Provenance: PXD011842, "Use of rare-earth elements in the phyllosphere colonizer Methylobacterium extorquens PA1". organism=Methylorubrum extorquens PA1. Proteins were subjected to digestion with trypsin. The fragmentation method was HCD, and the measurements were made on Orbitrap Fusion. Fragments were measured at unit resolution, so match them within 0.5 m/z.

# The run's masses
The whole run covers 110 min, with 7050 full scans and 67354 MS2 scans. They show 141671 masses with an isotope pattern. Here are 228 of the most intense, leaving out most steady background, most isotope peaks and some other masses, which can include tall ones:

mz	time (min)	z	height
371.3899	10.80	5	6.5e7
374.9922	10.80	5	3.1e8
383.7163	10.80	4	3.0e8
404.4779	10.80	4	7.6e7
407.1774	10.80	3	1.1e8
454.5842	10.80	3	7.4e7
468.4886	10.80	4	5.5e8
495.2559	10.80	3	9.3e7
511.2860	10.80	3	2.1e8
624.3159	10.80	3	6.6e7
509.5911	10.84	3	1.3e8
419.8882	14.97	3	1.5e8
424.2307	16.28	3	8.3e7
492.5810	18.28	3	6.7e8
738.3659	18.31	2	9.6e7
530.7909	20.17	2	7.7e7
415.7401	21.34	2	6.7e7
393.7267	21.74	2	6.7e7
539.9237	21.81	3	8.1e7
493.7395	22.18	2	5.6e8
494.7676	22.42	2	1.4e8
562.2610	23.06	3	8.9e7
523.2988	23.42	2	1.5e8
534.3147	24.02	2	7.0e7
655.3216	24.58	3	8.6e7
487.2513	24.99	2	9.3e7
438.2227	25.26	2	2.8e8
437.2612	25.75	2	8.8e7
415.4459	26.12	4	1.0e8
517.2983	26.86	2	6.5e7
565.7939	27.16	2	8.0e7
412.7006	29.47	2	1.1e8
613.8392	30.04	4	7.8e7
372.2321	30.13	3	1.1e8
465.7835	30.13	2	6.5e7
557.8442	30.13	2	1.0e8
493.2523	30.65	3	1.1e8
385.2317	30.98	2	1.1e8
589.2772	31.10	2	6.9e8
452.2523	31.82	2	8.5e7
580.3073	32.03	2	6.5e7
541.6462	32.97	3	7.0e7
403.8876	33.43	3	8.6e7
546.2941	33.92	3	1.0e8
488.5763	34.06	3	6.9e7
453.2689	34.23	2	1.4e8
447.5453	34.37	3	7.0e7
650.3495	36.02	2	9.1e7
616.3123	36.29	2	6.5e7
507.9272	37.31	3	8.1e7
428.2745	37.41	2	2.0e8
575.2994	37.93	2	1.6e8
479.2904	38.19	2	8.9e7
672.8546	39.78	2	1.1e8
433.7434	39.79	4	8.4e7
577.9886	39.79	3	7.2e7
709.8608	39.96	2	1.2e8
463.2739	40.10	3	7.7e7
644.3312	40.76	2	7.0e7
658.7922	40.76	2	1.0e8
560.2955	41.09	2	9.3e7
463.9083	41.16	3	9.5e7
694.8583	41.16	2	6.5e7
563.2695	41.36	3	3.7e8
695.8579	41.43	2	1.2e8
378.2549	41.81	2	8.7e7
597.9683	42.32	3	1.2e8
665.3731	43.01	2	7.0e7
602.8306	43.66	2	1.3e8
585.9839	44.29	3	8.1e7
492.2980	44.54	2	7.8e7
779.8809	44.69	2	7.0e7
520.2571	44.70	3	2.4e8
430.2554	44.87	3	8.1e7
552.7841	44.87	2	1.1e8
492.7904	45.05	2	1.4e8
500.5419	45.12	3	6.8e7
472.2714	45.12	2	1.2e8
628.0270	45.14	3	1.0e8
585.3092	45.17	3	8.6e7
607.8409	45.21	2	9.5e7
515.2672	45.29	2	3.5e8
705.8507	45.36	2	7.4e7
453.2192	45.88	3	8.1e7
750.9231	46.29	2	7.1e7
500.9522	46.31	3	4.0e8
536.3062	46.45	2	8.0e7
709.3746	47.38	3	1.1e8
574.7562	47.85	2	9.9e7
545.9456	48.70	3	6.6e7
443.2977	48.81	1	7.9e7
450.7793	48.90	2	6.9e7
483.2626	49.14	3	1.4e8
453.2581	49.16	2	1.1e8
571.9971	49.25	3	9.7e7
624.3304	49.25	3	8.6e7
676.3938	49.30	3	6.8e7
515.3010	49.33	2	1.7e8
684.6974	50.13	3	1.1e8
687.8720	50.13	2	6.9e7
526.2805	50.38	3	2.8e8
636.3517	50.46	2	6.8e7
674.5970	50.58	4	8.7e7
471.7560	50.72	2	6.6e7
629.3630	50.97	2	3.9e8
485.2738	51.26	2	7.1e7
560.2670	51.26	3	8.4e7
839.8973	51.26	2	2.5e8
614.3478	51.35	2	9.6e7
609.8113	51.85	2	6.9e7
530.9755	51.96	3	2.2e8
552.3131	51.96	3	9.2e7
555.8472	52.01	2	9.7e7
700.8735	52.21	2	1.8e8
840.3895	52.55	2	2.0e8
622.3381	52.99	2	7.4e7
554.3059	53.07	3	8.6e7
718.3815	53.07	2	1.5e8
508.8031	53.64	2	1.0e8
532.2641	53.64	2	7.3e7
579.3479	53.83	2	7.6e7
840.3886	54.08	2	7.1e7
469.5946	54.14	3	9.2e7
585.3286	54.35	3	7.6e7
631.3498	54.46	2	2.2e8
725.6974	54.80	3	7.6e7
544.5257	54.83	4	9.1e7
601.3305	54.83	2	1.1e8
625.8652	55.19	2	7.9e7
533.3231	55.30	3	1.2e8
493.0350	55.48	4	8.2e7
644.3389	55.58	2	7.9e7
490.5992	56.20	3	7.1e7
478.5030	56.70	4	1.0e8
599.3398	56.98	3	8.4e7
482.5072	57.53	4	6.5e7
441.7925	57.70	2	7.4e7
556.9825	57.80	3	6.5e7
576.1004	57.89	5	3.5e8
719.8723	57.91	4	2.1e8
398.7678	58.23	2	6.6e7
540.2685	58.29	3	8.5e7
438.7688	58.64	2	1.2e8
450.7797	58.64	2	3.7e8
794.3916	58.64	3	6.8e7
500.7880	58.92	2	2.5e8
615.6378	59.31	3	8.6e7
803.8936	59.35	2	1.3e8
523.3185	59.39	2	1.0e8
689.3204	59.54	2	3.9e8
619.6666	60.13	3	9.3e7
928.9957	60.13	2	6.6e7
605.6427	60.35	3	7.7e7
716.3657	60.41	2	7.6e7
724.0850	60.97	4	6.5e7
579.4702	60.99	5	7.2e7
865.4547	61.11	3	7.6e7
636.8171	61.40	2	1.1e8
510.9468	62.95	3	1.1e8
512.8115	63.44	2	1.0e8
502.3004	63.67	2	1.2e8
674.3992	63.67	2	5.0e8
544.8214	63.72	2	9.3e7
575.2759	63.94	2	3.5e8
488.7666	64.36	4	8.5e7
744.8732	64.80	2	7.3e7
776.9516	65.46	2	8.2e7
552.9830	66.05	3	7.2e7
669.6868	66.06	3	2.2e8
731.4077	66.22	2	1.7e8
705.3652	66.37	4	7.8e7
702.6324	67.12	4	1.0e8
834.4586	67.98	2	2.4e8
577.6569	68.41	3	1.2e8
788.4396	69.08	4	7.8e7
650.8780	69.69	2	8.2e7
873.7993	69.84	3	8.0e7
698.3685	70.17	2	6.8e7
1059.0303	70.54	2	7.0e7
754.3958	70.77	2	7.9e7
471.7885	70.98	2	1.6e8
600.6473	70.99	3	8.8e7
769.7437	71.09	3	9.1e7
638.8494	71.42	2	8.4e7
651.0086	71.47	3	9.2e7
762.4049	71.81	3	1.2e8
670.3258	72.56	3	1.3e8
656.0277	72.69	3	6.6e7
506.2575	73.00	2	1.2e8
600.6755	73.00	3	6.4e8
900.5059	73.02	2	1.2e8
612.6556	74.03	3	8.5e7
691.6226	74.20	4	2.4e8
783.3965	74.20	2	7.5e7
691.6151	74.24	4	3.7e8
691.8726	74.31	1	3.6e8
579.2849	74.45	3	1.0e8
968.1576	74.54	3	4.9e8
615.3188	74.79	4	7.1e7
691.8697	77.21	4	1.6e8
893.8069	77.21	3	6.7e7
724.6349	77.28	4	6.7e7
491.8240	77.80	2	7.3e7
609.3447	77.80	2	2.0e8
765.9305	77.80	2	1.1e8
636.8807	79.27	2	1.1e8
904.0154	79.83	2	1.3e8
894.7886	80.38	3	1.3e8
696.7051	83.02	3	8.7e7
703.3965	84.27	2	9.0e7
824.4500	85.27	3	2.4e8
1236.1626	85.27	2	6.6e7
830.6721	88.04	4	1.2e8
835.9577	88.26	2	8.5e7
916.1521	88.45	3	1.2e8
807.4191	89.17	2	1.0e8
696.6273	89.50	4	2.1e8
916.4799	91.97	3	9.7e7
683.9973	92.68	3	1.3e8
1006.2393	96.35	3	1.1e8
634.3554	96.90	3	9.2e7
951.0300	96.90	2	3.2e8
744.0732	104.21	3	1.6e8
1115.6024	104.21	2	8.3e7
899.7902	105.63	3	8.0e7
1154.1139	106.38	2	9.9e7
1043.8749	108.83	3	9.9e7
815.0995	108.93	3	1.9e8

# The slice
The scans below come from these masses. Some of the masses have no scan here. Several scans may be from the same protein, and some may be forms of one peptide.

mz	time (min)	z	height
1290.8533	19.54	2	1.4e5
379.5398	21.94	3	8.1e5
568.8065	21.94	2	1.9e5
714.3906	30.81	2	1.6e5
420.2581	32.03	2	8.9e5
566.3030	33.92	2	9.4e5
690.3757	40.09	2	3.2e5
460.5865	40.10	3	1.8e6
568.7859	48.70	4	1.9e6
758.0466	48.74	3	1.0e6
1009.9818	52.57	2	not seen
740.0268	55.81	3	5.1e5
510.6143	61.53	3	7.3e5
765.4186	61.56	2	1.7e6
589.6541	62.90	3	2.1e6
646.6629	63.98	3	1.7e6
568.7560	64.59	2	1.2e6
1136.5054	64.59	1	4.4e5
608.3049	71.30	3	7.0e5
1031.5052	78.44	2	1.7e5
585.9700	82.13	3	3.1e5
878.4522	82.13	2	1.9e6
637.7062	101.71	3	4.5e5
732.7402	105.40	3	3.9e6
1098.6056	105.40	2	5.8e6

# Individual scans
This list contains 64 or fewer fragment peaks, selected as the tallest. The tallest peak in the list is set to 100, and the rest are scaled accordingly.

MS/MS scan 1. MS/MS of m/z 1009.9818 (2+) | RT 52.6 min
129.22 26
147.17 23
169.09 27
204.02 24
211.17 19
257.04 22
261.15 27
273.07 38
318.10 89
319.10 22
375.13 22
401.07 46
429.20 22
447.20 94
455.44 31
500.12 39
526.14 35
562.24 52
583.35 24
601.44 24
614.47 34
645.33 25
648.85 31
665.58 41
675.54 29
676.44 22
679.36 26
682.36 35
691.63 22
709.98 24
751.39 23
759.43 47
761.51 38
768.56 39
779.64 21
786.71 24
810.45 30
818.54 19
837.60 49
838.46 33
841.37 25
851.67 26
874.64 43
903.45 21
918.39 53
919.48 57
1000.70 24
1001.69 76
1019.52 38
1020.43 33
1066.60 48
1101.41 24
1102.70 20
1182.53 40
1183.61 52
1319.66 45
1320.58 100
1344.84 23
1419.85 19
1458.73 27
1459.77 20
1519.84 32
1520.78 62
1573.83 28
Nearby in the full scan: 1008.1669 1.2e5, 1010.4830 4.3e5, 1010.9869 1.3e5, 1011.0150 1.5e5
Proposed peptides:
1. SGQQVTVHYTGWLDEGGGK - 0.99
Peaks accounted for: 147.17 (y1), 204.02 (y2), 261.15 (y3), 318.10 (y4), 447.20 (y5), 562.24 (y6), 675.54 (y7), 918.39 (y9), 1019.52 (y10), 1182.53 (y11), 1319.66 (y12), 709.98 (y13^2), 1519.84 (y14), 273.07 (b3), 401.07 (b4), 500.12 (b5), 601.44 (b6), 837.60 (b8), 1101.41 (b10), 1344.84 (b12), 851.67 (b15^2), 129.22 (y1-H2O), 429.20 (y5-H2O), 751.39 (y14-H2O^2), 583.35 (b6-H2O), 682.36 (b7-H2O), 838.46 (b8 M+1)

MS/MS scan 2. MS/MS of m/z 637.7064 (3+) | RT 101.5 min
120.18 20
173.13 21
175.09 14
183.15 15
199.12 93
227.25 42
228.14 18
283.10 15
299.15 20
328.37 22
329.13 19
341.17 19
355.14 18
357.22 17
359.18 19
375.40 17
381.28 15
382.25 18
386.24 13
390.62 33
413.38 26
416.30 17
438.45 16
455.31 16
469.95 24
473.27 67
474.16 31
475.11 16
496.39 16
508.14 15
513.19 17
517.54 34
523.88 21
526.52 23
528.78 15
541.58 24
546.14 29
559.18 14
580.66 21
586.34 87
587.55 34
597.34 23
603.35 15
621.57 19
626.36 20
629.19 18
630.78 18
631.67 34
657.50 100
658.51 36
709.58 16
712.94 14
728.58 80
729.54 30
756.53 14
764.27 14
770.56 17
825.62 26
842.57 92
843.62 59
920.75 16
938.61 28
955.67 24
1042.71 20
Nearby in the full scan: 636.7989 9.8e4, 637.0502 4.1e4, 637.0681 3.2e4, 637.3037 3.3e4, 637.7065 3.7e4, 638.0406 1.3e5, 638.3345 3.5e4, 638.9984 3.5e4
Proposed peptides:
1. ILTAAGVTAASLNAAINALR - 0.99
Peaks accounted for: 175.09 (y1), 359.18 (y3), 473.27 (y4), 586.34 (y5), 657.50 (y6), 728.58 (y7), 842.57 (y8), 955.67 (y9), 1042.71 (y10), 227.25 (b2), 328.37 (b3), 626.36 (b7), 455.31 (y4-H2O), 825.62 (y8-NH3), 381.28 (b4-H2O), 709.58 (b8-H2O), 526.52 (b12-H2O^2), 199.12 (a2), 770.56 (a9), 938.61 (y9-NH3 or b11-H2O), 658.51 (y6 M+1), 729.54 (y7 M+1), 843.62 (y8 M+1)

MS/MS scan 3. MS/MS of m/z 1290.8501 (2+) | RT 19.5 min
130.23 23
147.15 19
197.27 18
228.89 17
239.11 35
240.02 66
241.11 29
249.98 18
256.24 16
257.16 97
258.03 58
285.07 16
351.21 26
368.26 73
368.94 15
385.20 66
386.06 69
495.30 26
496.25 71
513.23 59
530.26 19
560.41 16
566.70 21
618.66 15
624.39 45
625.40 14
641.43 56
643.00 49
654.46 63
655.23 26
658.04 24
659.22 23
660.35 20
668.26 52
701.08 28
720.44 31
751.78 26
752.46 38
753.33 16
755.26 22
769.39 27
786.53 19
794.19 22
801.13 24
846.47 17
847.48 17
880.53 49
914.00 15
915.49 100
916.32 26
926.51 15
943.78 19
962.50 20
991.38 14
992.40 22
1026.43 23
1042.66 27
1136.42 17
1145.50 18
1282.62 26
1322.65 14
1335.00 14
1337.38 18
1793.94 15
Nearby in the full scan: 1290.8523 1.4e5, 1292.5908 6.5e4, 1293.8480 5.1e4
Proposed peptides: no peptide assigned

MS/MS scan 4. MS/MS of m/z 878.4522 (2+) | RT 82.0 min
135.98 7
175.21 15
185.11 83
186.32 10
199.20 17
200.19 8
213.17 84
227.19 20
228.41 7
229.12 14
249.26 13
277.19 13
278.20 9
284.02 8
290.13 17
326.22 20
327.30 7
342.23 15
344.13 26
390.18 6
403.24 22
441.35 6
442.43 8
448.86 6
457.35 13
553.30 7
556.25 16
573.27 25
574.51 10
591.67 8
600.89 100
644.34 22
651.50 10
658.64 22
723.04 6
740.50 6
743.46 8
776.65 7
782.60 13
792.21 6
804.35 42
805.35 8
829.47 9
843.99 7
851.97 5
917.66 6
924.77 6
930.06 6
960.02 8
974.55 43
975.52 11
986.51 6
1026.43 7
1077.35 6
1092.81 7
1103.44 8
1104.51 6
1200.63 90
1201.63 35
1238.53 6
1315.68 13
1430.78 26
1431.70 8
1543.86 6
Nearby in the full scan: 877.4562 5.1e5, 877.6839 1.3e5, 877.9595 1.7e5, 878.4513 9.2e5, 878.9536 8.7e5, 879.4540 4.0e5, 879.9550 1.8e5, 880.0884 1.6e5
Proposed peptides:
1. VLLDDPEGLC(+57.02)AGLIDR - 0.99
Peaks accounted for: 175.21 (y1), 290.13 (y2), 403.24 (y3), 573.27 (y5), 644.34 (y6), 804.35 (y7), 974.55 (y9), 1103.44 (y10), 1200.63 (y11), 600.89 (y11^2), 1315.68 (y12), 658.64 (y12^2), 1430.78 (y13), 1543.86 (y14), 213.17 (b2), 326.22 (b3), 441.35 (b4), 556.25 (b5), 185.11 (a2), 805.35 (y7 M+1), 975.52 (y9 M+1), 1104.51 (y10 M+1), 1201.63 (y11 M+1), 1431.70 (y13 M+1)

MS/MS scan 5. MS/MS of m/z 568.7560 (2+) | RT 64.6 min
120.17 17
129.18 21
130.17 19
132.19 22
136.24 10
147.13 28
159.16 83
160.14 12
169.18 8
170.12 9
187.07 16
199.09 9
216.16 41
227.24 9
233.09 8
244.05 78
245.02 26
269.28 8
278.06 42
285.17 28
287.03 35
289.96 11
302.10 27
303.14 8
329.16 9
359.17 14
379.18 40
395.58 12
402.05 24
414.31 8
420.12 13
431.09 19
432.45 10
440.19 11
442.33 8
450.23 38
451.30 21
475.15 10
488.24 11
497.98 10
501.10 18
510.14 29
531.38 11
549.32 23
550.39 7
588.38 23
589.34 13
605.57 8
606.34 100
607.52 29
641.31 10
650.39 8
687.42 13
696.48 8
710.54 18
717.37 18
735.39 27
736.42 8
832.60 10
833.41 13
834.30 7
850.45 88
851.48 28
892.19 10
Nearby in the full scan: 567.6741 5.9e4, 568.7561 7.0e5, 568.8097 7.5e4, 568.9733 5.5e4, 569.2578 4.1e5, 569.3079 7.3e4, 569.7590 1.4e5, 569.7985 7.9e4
Proposed peptides:
1. (+43.01)-GWDEGVATMK - 0.85
Peaks accounted for: 147.13 (y1), 278.06 (y2), 379.18 (y3), 450.23 (y4), 549.32 (y5), 606.34 (y6), 735.39 (y7), 850.45 (y8), 287.03 (b2), 402.05 (b3), 687.42 (b6), 717.37 (y7-H2O), 833.41 (y8-NH3), 159.16 (Imm-W), 550.39 (y5 M+1), 607.52 (y6 M+1), 736.42 (y7 M+1), 834.30 (y8-NH3 M+1), 851.48 (y8 M+1)

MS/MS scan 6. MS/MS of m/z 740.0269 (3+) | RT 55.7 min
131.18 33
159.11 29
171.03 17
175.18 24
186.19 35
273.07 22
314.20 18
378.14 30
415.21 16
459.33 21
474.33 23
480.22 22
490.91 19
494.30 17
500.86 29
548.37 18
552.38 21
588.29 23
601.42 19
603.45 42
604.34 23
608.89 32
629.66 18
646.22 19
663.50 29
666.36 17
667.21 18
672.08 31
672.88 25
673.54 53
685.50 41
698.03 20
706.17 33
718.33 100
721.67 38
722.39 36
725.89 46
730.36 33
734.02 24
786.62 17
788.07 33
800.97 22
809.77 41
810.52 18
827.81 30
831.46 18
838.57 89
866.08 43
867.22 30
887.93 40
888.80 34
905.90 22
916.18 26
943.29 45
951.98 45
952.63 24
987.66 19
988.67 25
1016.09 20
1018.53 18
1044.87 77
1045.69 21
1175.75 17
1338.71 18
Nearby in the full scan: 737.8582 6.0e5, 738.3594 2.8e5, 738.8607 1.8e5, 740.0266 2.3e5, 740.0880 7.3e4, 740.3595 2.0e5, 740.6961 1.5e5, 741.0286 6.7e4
Proposed peptides:
1. (+43.01)-SGQQVTVHYTGWLDEGGGKR - 0.70
Peaks accounted for: 175.18 (y1), 474.33 (y5), 603.45 (y6), 718.33 (y7), 831.46 (y8), 1175.75 (y11), 588.29 (y11^2), 1338.71 (y12), 788.07 (y14^2), 838.57 (y15^2), 887.93 (y16^2), 951.98 (y17^2), 1016.09 (y18^2), 1044.87 (y19^2), 131.18 (b1), 601.42 (b11^2), 685.50 (b12-H2O^2), 159.11 (Imm-W)

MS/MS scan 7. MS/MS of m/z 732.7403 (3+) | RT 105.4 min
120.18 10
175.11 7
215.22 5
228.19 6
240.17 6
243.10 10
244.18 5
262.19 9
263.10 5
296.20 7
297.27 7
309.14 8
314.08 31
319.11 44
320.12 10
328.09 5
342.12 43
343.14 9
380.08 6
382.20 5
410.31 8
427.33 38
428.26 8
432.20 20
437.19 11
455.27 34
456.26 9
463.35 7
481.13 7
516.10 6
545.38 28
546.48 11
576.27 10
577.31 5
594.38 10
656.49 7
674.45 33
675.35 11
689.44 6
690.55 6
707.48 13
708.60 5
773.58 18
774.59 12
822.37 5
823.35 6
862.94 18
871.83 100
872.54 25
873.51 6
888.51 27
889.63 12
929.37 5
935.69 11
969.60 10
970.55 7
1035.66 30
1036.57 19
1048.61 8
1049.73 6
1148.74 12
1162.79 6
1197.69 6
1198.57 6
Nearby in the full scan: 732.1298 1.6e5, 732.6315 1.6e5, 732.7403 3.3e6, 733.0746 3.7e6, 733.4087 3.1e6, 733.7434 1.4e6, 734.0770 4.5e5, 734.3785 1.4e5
Proposed peptides:
1. GAGGVIPPNATLIFDVELIGSR - 0.99
Peaks accounted for: 175.11 (y1), 262.19 (y2), 319.11 (y3), 432.20 (y4), 545.38 (y5), 674.45 (y6), 773.58 (y7), 888.51 (y8), 1035.66 (y9), 1148.74 (y10), 871.83 (y16^2), 243.10 (b4), 342.12 (b5), 455.27 (b6), 935.69 (b11), 1048.61 (b12), 656.49 (y6-H2O), 427.33 (a6), 120.18 (Imm-F), 456.26 (b6 M+1), 546.48 (y5 M+1), 675.35 (y6 M+1), 889.63 (y8 M+1), 1036.57 (y9 M+1), 1049.73 (b12 M+1)

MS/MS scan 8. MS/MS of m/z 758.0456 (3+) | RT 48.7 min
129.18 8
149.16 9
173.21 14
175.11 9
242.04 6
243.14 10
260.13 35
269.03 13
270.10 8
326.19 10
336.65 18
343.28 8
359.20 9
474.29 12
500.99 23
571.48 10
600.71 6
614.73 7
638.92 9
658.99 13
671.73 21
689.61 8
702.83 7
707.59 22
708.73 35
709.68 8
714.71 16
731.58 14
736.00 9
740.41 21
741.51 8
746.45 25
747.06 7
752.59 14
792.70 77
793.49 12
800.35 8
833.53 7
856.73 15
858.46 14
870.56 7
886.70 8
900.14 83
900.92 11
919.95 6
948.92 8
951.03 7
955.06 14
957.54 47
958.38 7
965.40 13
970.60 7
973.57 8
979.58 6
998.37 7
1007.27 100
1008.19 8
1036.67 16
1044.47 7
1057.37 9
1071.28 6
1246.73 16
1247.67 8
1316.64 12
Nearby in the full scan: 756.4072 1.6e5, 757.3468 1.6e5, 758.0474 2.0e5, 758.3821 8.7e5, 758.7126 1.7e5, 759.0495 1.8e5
Proposed peptides:
1. MQVDSKPEELDNVDREIVR - 0.99
Peaks accounted for: 175.11 (y1), 886.70 (y7), 500.99 (y8^2), 614.73 (y10^2), 792.70 (y13^2), 856.73 (y14^2), 571.48 (y14^3), 900.14 (y15^2), 600.71 (y15^3), 957.54 (y16^2), 638.92 (y16^3), 1007.27 (y17^2), 1071.28 (y18^2), 714.71 (y18^3), 260.13 (b2), 359.20 (b3), 474.29 (b4), 1044.47 (b9), 242.04 (b2-H2O), 243.14 (b2-NH3)

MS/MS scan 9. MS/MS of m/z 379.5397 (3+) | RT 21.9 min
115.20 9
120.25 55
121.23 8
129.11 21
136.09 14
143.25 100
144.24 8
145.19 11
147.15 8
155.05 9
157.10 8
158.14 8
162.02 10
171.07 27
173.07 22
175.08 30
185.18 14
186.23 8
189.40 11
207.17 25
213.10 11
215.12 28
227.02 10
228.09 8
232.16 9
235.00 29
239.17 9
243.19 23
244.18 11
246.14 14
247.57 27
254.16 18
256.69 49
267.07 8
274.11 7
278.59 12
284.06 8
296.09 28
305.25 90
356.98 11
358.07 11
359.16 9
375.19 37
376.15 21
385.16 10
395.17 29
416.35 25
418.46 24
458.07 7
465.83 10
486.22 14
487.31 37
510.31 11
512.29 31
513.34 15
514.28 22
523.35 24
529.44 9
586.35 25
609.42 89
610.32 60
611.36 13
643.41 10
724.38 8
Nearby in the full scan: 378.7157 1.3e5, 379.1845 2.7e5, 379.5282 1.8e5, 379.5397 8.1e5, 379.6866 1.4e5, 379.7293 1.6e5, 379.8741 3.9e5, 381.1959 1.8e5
Proposed peptides:
1. AVIEDPHTVR - 0.99
Peaks accounted for: 175.08 (y1), 274.11 (y2), 375.19 (y3), 512.29 (y4), 256.69 (y4^2), 609.42 (y5), 305.25 (y5^2), 724.38 (y6), 171.07 (b2), 157.10 (y1-H2O), 395.17 (b4-H2O)

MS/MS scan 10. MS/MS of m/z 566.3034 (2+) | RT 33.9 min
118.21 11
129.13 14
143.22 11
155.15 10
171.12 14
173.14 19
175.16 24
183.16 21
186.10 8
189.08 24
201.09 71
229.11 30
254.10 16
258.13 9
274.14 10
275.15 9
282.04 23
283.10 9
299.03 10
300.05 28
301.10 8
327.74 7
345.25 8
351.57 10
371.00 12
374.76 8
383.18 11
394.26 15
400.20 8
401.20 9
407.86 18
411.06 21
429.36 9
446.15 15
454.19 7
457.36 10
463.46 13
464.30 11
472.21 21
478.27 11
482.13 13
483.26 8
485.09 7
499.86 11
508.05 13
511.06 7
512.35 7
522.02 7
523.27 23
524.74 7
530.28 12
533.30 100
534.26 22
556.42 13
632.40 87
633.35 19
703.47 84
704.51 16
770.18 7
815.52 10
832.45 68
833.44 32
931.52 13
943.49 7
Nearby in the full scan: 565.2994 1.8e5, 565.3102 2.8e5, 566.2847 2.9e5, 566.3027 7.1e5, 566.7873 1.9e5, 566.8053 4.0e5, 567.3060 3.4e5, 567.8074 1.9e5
Proposed peptides:
1. EAVEAVSTAVR - 0.99
Peaks accounted for: 175.16 (y1), 274.14 (y2), 345.25 (y3), 446.15 (y4), 533.30 (y5), 632.40 (y6), 703.47 (y7), 832.45 (y8), 931.52 (y9), 201.09 (b2), 300.05 (b3), 183.16 (b2-H2O), 482.13 (b5-H2O), 173.14 (a2), 401.20 (a4), 472.21 (a5), 534.26 (y5 M+1), 633.35 (y6 M+1), 704.51 (y7 M+1), 833.44 (y8 M+1)

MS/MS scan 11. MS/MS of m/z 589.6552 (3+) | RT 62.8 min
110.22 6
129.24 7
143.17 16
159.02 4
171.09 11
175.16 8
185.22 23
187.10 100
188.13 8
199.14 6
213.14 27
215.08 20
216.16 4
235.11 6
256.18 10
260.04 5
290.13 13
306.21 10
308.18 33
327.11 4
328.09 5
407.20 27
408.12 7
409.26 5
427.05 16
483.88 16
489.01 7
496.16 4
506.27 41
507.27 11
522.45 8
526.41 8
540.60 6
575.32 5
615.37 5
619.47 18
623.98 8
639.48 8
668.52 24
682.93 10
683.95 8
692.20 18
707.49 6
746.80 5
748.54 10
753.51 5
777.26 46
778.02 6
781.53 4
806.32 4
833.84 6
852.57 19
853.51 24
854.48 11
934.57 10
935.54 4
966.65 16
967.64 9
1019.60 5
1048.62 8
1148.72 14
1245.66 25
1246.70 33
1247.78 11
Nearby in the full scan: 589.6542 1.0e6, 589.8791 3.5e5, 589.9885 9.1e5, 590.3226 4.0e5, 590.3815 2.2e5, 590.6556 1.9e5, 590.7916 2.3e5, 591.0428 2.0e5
Proposed peptides:
1. TIAVHPTLGEELVTMR - 0.99
Peaks accounted for: 175.16 (y1), 306.21 (y2), 407.20 (y3), 506.27 (y4), 748.54 (y6), 934.57 (y8), 1245.66 (y11), 692.20 (y12^2), 777.26 (y14^2), 833.84 (y15^2), 215.08 (b2), 522.45 (b5), 1019.60 (b10), 682.93 (y12-H2O^2), 187.10 (a2), 619.47 (y5 or b6), 1148.72 (y10 or b11), 110.22 (Imm-H), 408.12 (y3 M+1), 507.27 (y4 M+1), 935.54 (y8 M+1)

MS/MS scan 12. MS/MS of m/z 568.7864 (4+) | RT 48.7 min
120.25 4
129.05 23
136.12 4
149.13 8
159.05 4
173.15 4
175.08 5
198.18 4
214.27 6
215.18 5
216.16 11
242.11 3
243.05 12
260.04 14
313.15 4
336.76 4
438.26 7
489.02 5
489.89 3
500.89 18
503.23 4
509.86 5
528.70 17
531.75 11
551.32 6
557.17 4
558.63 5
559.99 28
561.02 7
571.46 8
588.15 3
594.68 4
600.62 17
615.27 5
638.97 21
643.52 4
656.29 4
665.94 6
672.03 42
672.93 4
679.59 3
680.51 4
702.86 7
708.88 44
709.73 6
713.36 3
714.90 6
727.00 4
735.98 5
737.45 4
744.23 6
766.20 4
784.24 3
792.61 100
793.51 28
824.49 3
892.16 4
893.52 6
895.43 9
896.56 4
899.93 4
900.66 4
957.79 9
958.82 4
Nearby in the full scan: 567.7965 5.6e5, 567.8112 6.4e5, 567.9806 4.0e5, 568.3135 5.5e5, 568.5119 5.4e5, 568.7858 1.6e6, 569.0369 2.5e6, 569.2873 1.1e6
Same neutral mass as scan 8, in a different charge state and at about the same time. Shared peaks include scan 8's b2, y1, y8^2, y13^2, y14^3, y15^2 and y16^2.
Proposed peptides:
1. MQVDSKPEELDNVDREIVR - 0.99
Peaks accounted for: 175.08 (y1), 500.89 (y8^2), 792.61 (y13^2), 528.70 (y13^3), 571.46 (y14^3), 899.93 (y15^2), 957.79 (y16^2), 260.04 (b2), 243.05 (b2-NH3)

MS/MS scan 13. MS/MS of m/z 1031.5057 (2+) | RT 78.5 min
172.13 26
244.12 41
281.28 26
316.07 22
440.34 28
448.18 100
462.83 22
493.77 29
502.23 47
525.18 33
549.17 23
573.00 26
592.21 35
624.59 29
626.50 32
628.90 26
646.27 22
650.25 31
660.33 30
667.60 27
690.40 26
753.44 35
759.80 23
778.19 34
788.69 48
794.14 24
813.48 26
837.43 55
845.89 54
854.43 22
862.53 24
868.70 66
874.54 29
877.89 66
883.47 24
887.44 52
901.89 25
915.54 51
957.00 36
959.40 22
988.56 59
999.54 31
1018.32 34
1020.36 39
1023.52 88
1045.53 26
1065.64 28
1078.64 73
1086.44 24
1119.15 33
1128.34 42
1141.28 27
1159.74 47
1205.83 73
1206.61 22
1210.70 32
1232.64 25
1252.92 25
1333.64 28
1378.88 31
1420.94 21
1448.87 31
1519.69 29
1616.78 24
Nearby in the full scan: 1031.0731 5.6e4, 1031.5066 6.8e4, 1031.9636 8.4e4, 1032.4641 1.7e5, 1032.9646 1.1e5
Proposed peptides: unassigned

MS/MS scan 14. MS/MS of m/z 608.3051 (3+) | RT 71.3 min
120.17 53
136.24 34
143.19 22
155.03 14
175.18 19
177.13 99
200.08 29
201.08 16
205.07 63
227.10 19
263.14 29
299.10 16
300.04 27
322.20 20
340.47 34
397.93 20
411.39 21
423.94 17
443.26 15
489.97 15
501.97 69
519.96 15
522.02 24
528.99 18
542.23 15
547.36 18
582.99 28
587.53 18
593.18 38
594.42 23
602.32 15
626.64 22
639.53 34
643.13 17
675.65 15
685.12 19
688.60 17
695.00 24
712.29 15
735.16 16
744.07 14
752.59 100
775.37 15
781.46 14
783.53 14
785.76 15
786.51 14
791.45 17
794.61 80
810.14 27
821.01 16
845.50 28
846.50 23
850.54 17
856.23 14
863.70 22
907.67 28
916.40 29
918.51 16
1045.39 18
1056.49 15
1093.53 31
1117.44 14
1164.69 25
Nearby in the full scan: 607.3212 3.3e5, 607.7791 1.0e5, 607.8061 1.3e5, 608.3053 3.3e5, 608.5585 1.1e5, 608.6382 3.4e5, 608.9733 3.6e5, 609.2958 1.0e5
Proposed peptides:
1. GFDPEIADALGEAYAKR - 0.99
Peaks accounted for: 175.18 (y1), 794.61 (y7), 397.93 (y7^2), 907.67 (y8), 489.97 (y9^2), 1093.53 (y10), 547.36 (y10^2), 1164.69 (y11), 582.99 (y11^2), 639.53 (y12^2), 752.59 (y14^2), 501.97 (y14^3), 810.14 (y15^2), 205.07 (b2), 845.50 (b8), 916.40 (b9), 177.13 (a2), 120.17 (Imm-F), 136.24 (Imm-Y)

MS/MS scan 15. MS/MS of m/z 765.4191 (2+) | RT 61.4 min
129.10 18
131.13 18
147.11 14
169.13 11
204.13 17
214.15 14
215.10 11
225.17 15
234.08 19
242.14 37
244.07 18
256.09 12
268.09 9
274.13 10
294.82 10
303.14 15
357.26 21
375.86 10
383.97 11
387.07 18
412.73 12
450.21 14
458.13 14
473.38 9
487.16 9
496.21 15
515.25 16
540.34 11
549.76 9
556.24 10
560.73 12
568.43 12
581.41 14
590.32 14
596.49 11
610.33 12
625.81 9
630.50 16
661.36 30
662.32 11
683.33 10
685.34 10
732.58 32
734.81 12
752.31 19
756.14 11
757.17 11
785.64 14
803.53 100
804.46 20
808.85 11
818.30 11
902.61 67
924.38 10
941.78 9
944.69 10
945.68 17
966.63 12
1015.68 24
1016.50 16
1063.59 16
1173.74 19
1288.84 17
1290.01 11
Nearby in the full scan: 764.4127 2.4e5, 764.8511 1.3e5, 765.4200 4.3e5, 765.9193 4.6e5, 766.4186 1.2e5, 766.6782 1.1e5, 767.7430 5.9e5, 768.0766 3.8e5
Proposed peptides:
1. IQDSALVAAATLSNR - 0.99
Peaks accounted for: 590.32 (y5), 661.36 (y6), 732.58 (y7), 803.53 (y8), 902.61 (y9), 1015.68 (y10), 1173.74 (y12), 1288.84 (y13), 242.14 (b2), 357.26 (b3), 515.25 (b5), 225.17 (b2-NH3), 610.33 (b6-H2O), 214.15 (a2), 662.32 (y6 M+1), 804.46 (y8 M+1), 1016.50 (y10 M+1), 1290.01 (y13 M+1)

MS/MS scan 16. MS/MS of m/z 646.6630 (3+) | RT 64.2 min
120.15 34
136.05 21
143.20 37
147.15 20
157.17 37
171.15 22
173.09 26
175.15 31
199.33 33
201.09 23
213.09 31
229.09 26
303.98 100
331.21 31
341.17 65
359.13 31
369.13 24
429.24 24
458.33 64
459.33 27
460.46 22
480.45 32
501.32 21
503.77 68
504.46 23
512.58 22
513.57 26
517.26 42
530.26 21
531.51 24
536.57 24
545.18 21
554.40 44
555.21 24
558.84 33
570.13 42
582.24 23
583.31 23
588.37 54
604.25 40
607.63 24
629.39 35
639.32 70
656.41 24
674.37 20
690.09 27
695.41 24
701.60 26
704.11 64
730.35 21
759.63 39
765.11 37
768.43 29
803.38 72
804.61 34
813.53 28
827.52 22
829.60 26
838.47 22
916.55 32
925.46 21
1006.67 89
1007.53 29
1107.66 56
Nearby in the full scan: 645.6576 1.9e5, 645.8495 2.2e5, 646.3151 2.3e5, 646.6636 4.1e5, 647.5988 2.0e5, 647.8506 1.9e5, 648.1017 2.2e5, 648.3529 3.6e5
Proposed peptides:
1. DGMVEEAVTPAHIAGVVSR - 0.99
Peaks accounted for: 175.15 (y1), 517.26 (y5), 588.37 (y6), 701.60 (y7), 838.47 (y8), 1006.67 (y10), 503.77 (y10^2), 1107.66 (y11), 554.40 (y11^2), 604.25 (y12^2), 639.32 (y13^2), 704.11 (y14^2), 768.43 (y15^2), 173.09 (b2), 157.17 (y1-H2O), 303.98 (b3 or y9^3), 1007.53 (y10 M+1)

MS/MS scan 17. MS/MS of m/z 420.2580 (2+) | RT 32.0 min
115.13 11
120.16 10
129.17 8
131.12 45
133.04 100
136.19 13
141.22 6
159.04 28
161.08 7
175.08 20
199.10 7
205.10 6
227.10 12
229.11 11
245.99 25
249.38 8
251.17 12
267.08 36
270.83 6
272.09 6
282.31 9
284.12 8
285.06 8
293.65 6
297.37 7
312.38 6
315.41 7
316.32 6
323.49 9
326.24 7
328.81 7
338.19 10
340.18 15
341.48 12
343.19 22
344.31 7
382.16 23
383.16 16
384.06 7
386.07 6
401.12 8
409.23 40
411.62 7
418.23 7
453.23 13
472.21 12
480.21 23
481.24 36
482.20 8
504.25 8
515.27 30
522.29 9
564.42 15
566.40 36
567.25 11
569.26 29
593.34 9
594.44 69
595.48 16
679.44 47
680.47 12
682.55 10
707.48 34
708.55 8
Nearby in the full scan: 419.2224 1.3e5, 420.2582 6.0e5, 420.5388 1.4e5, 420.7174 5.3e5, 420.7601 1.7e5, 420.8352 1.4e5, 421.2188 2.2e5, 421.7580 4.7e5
Proposed peptides:
1. RPAGVLLN - 0.95
Peaks accounted for: 133.04 (y1), 245.99 (y2), 515.27 (y5), 382.16 (b4), 481.24 (b5), 594.44 (b6), 707.48 (b7), 229.11 (y2-NH3), 569.26 (y6-NH3), 129.17 (a1), 453.23 (a5), 482.20 (b5 M+1), 595.48 (b6 M+1), 708.55 (b7 M+1)

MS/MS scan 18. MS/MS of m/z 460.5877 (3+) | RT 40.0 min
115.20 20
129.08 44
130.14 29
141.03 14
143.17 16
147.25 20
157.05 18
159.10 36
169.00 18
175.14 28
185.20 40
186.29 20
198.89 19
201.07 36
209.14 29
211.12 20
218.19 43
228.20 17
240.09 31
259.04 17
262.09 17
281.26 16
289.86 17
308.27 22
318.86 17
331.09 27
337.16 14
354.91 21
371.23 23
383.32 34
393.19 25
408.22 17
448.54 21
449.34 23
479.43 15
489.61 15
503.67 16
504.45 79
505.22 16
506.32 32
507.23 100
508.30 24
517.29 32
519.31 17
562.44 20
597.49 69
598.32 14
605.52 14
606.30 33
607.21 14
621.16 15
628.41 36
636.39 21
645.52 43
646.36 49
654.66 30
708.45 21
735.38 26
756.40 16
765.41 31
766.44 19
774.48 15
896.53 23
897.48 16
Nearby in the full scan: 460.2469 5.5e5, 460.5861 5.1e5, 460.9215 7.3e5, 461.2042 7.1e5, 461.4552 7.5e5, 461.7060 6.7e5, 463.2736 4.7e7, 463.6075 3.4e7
Proposed peptides:
1. VAHAQVEQWLAK - 0.99
Peaks accounted for: 218.19 (y2), 331.09 (y3), 517.29 (y4), 645.52 (y5), 774.48 (y6), 605.52 (y10^2), 308.27 (b3), 507.23 (b5), 606.30 (b6), 735.38 (b7), 129.08 (y1-H2O), 201.07 (y2-NH3), 143.17 (a2), 159.10 (Imm-W), 508.30 (b5 M+1), 607.21 (b6 M+1)

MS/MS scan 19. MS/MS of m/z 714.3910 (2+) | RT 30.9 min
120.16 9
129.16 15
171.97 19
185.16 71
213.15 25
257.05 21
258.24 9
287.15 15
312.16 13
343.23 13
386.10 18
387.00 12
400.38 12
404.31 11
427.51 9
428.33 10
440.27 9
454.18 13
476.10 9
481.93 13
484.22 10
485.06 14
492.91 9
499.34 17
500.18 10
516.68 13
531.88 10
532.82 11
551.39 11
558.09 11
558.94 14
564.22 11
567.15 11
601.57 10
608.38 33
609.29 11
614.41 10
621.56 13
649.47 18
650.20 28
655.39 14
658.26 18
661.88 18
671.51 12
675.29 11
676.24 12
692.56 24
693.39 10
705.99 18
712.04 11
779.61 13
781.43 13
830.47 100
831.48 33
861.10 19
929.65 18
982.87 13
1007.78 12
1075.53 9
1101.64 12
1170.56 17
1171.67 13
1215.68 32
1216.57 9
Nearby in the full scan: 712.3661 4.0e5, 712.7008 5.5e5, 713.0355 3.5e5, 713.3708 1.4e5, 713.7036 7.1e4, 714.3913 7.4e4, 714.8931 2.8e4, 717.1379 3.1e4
Proposed peptides:
1. IVNGDVPESLKEK - 0.99
Peaks accounted for: 404.31 (y3), 830.47 (y7), 929.65 (y8), 1101.64 (y10), 551.39 (y10^2), 1215.68 (y11), 608.38 (y11^2), 213.15 (b2), 499.34 (b5), 129.16 (y1-H2O), 185.16 (a2), 831.48 (y7 M+1), 1216.57 (y11 M+1)

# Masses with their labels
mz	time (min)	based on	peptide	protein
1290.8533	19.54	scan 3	no label	-
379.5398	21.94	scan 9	AVIEDPHTVR	gorA
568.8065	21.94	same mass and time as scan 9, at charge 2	AVIEDPHTVR	gorA
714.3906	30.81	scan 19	IVNGDVPESLKEK	clpB
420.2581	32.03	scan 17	RPAGVLLN	clpB
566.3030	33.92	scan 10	EAVEAVSTAVR	clpB
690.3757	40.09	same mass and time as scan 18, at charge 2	VAHAQVEQWLAK	clpB
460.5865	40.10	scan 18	VAHAQVEQWLAK	clpB
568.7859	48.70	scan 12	MQVDSKPEELDNVDREIVR	clpB
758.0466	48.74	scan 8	MQVDSKPEELDNVDREIVR	clpB
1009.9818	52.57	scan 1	SGQQVTVHYTGWLDEGGGK	Peptidyl-prolyl cis-trans isomerase (B7KU82)
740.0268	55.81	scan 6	(+43.01)-SGQQVTVHYTGWLDEGGGKR (uncertain)	Peptidyl-prolyl cis-trans isomerase (B7KU82), if the peptide is right
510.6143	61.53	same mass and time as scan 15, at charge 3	IQDSALVAAATLSNR	clpB
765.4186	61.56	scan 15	IQDSALVAAATLSNR	clpB
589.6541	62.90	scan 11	TIAVHPTLGEELVTMR	gorA
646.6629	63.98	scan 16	DGMVEEAVTPAHIAGVVSR	clpB
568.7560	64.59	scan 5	(+43.01)-GWDEGVATMK	Peptidyl-prolyl cis-trans isomerase (B7KU82)
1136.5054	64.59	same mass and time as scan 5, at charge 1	(+43.01)-GWDEGVATMK	Peptidyl-prolyl cis-trans isomerase (B7KU82)
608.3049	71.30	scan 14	GFDPEIADALGEAYAKR	gorA
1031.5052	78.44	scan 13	no label	-
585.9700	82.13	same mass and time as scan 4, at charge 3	VLLDDPEGLC(+57.02)AGLIDR	clpB
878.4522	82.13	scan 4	VLLDDPEGLC(+57.02)AGLIDR	clpB
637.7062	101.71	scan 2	ILTAAGVTAASLNAAINALR	clpB
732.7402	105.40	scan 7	GAGGVIPPNATLIFDVELIGSR	Peptidyl-prolyl cis-trans isomerase (B7KU82)
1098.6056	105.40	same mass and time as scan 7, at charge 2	GAGGVIPPNATLIFDVELIGSR	Peptidyl-prolyl cis-trans isomerase (B7KU82)

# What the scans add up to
- Scans 1, 5 and 7: 3 peptides of Peptidyl-prolyl cis-trans isomerase (Mchl_5109, B7KU82, Methylorubrum extorquens). These scans cover residues 46-64, 91-100 and 119-140 of its 140 residues. Scan 6 may belong here too.
- Scans 2, 4, 8, 10, 12, 15, 16, 17, 18 and 19: 9 peptides of Chaperone protein ClpB (clpB, B7L2I0, Methylorubrum extorquens). These scans cover residues 37-52, 59-70, 126-145, 224-236, 366-380, 404-422, 528-546, 579-589 and 867-874 of its 874 residues.
- Scans 9, 11 and 14: 3 peptides of Glutathione-disulfide reductase (gorA, A0AAX3WLU1, Methylorubrum extorquens). These scans cover residues 121-130, 214-230 and 439-454 of its 466 residues.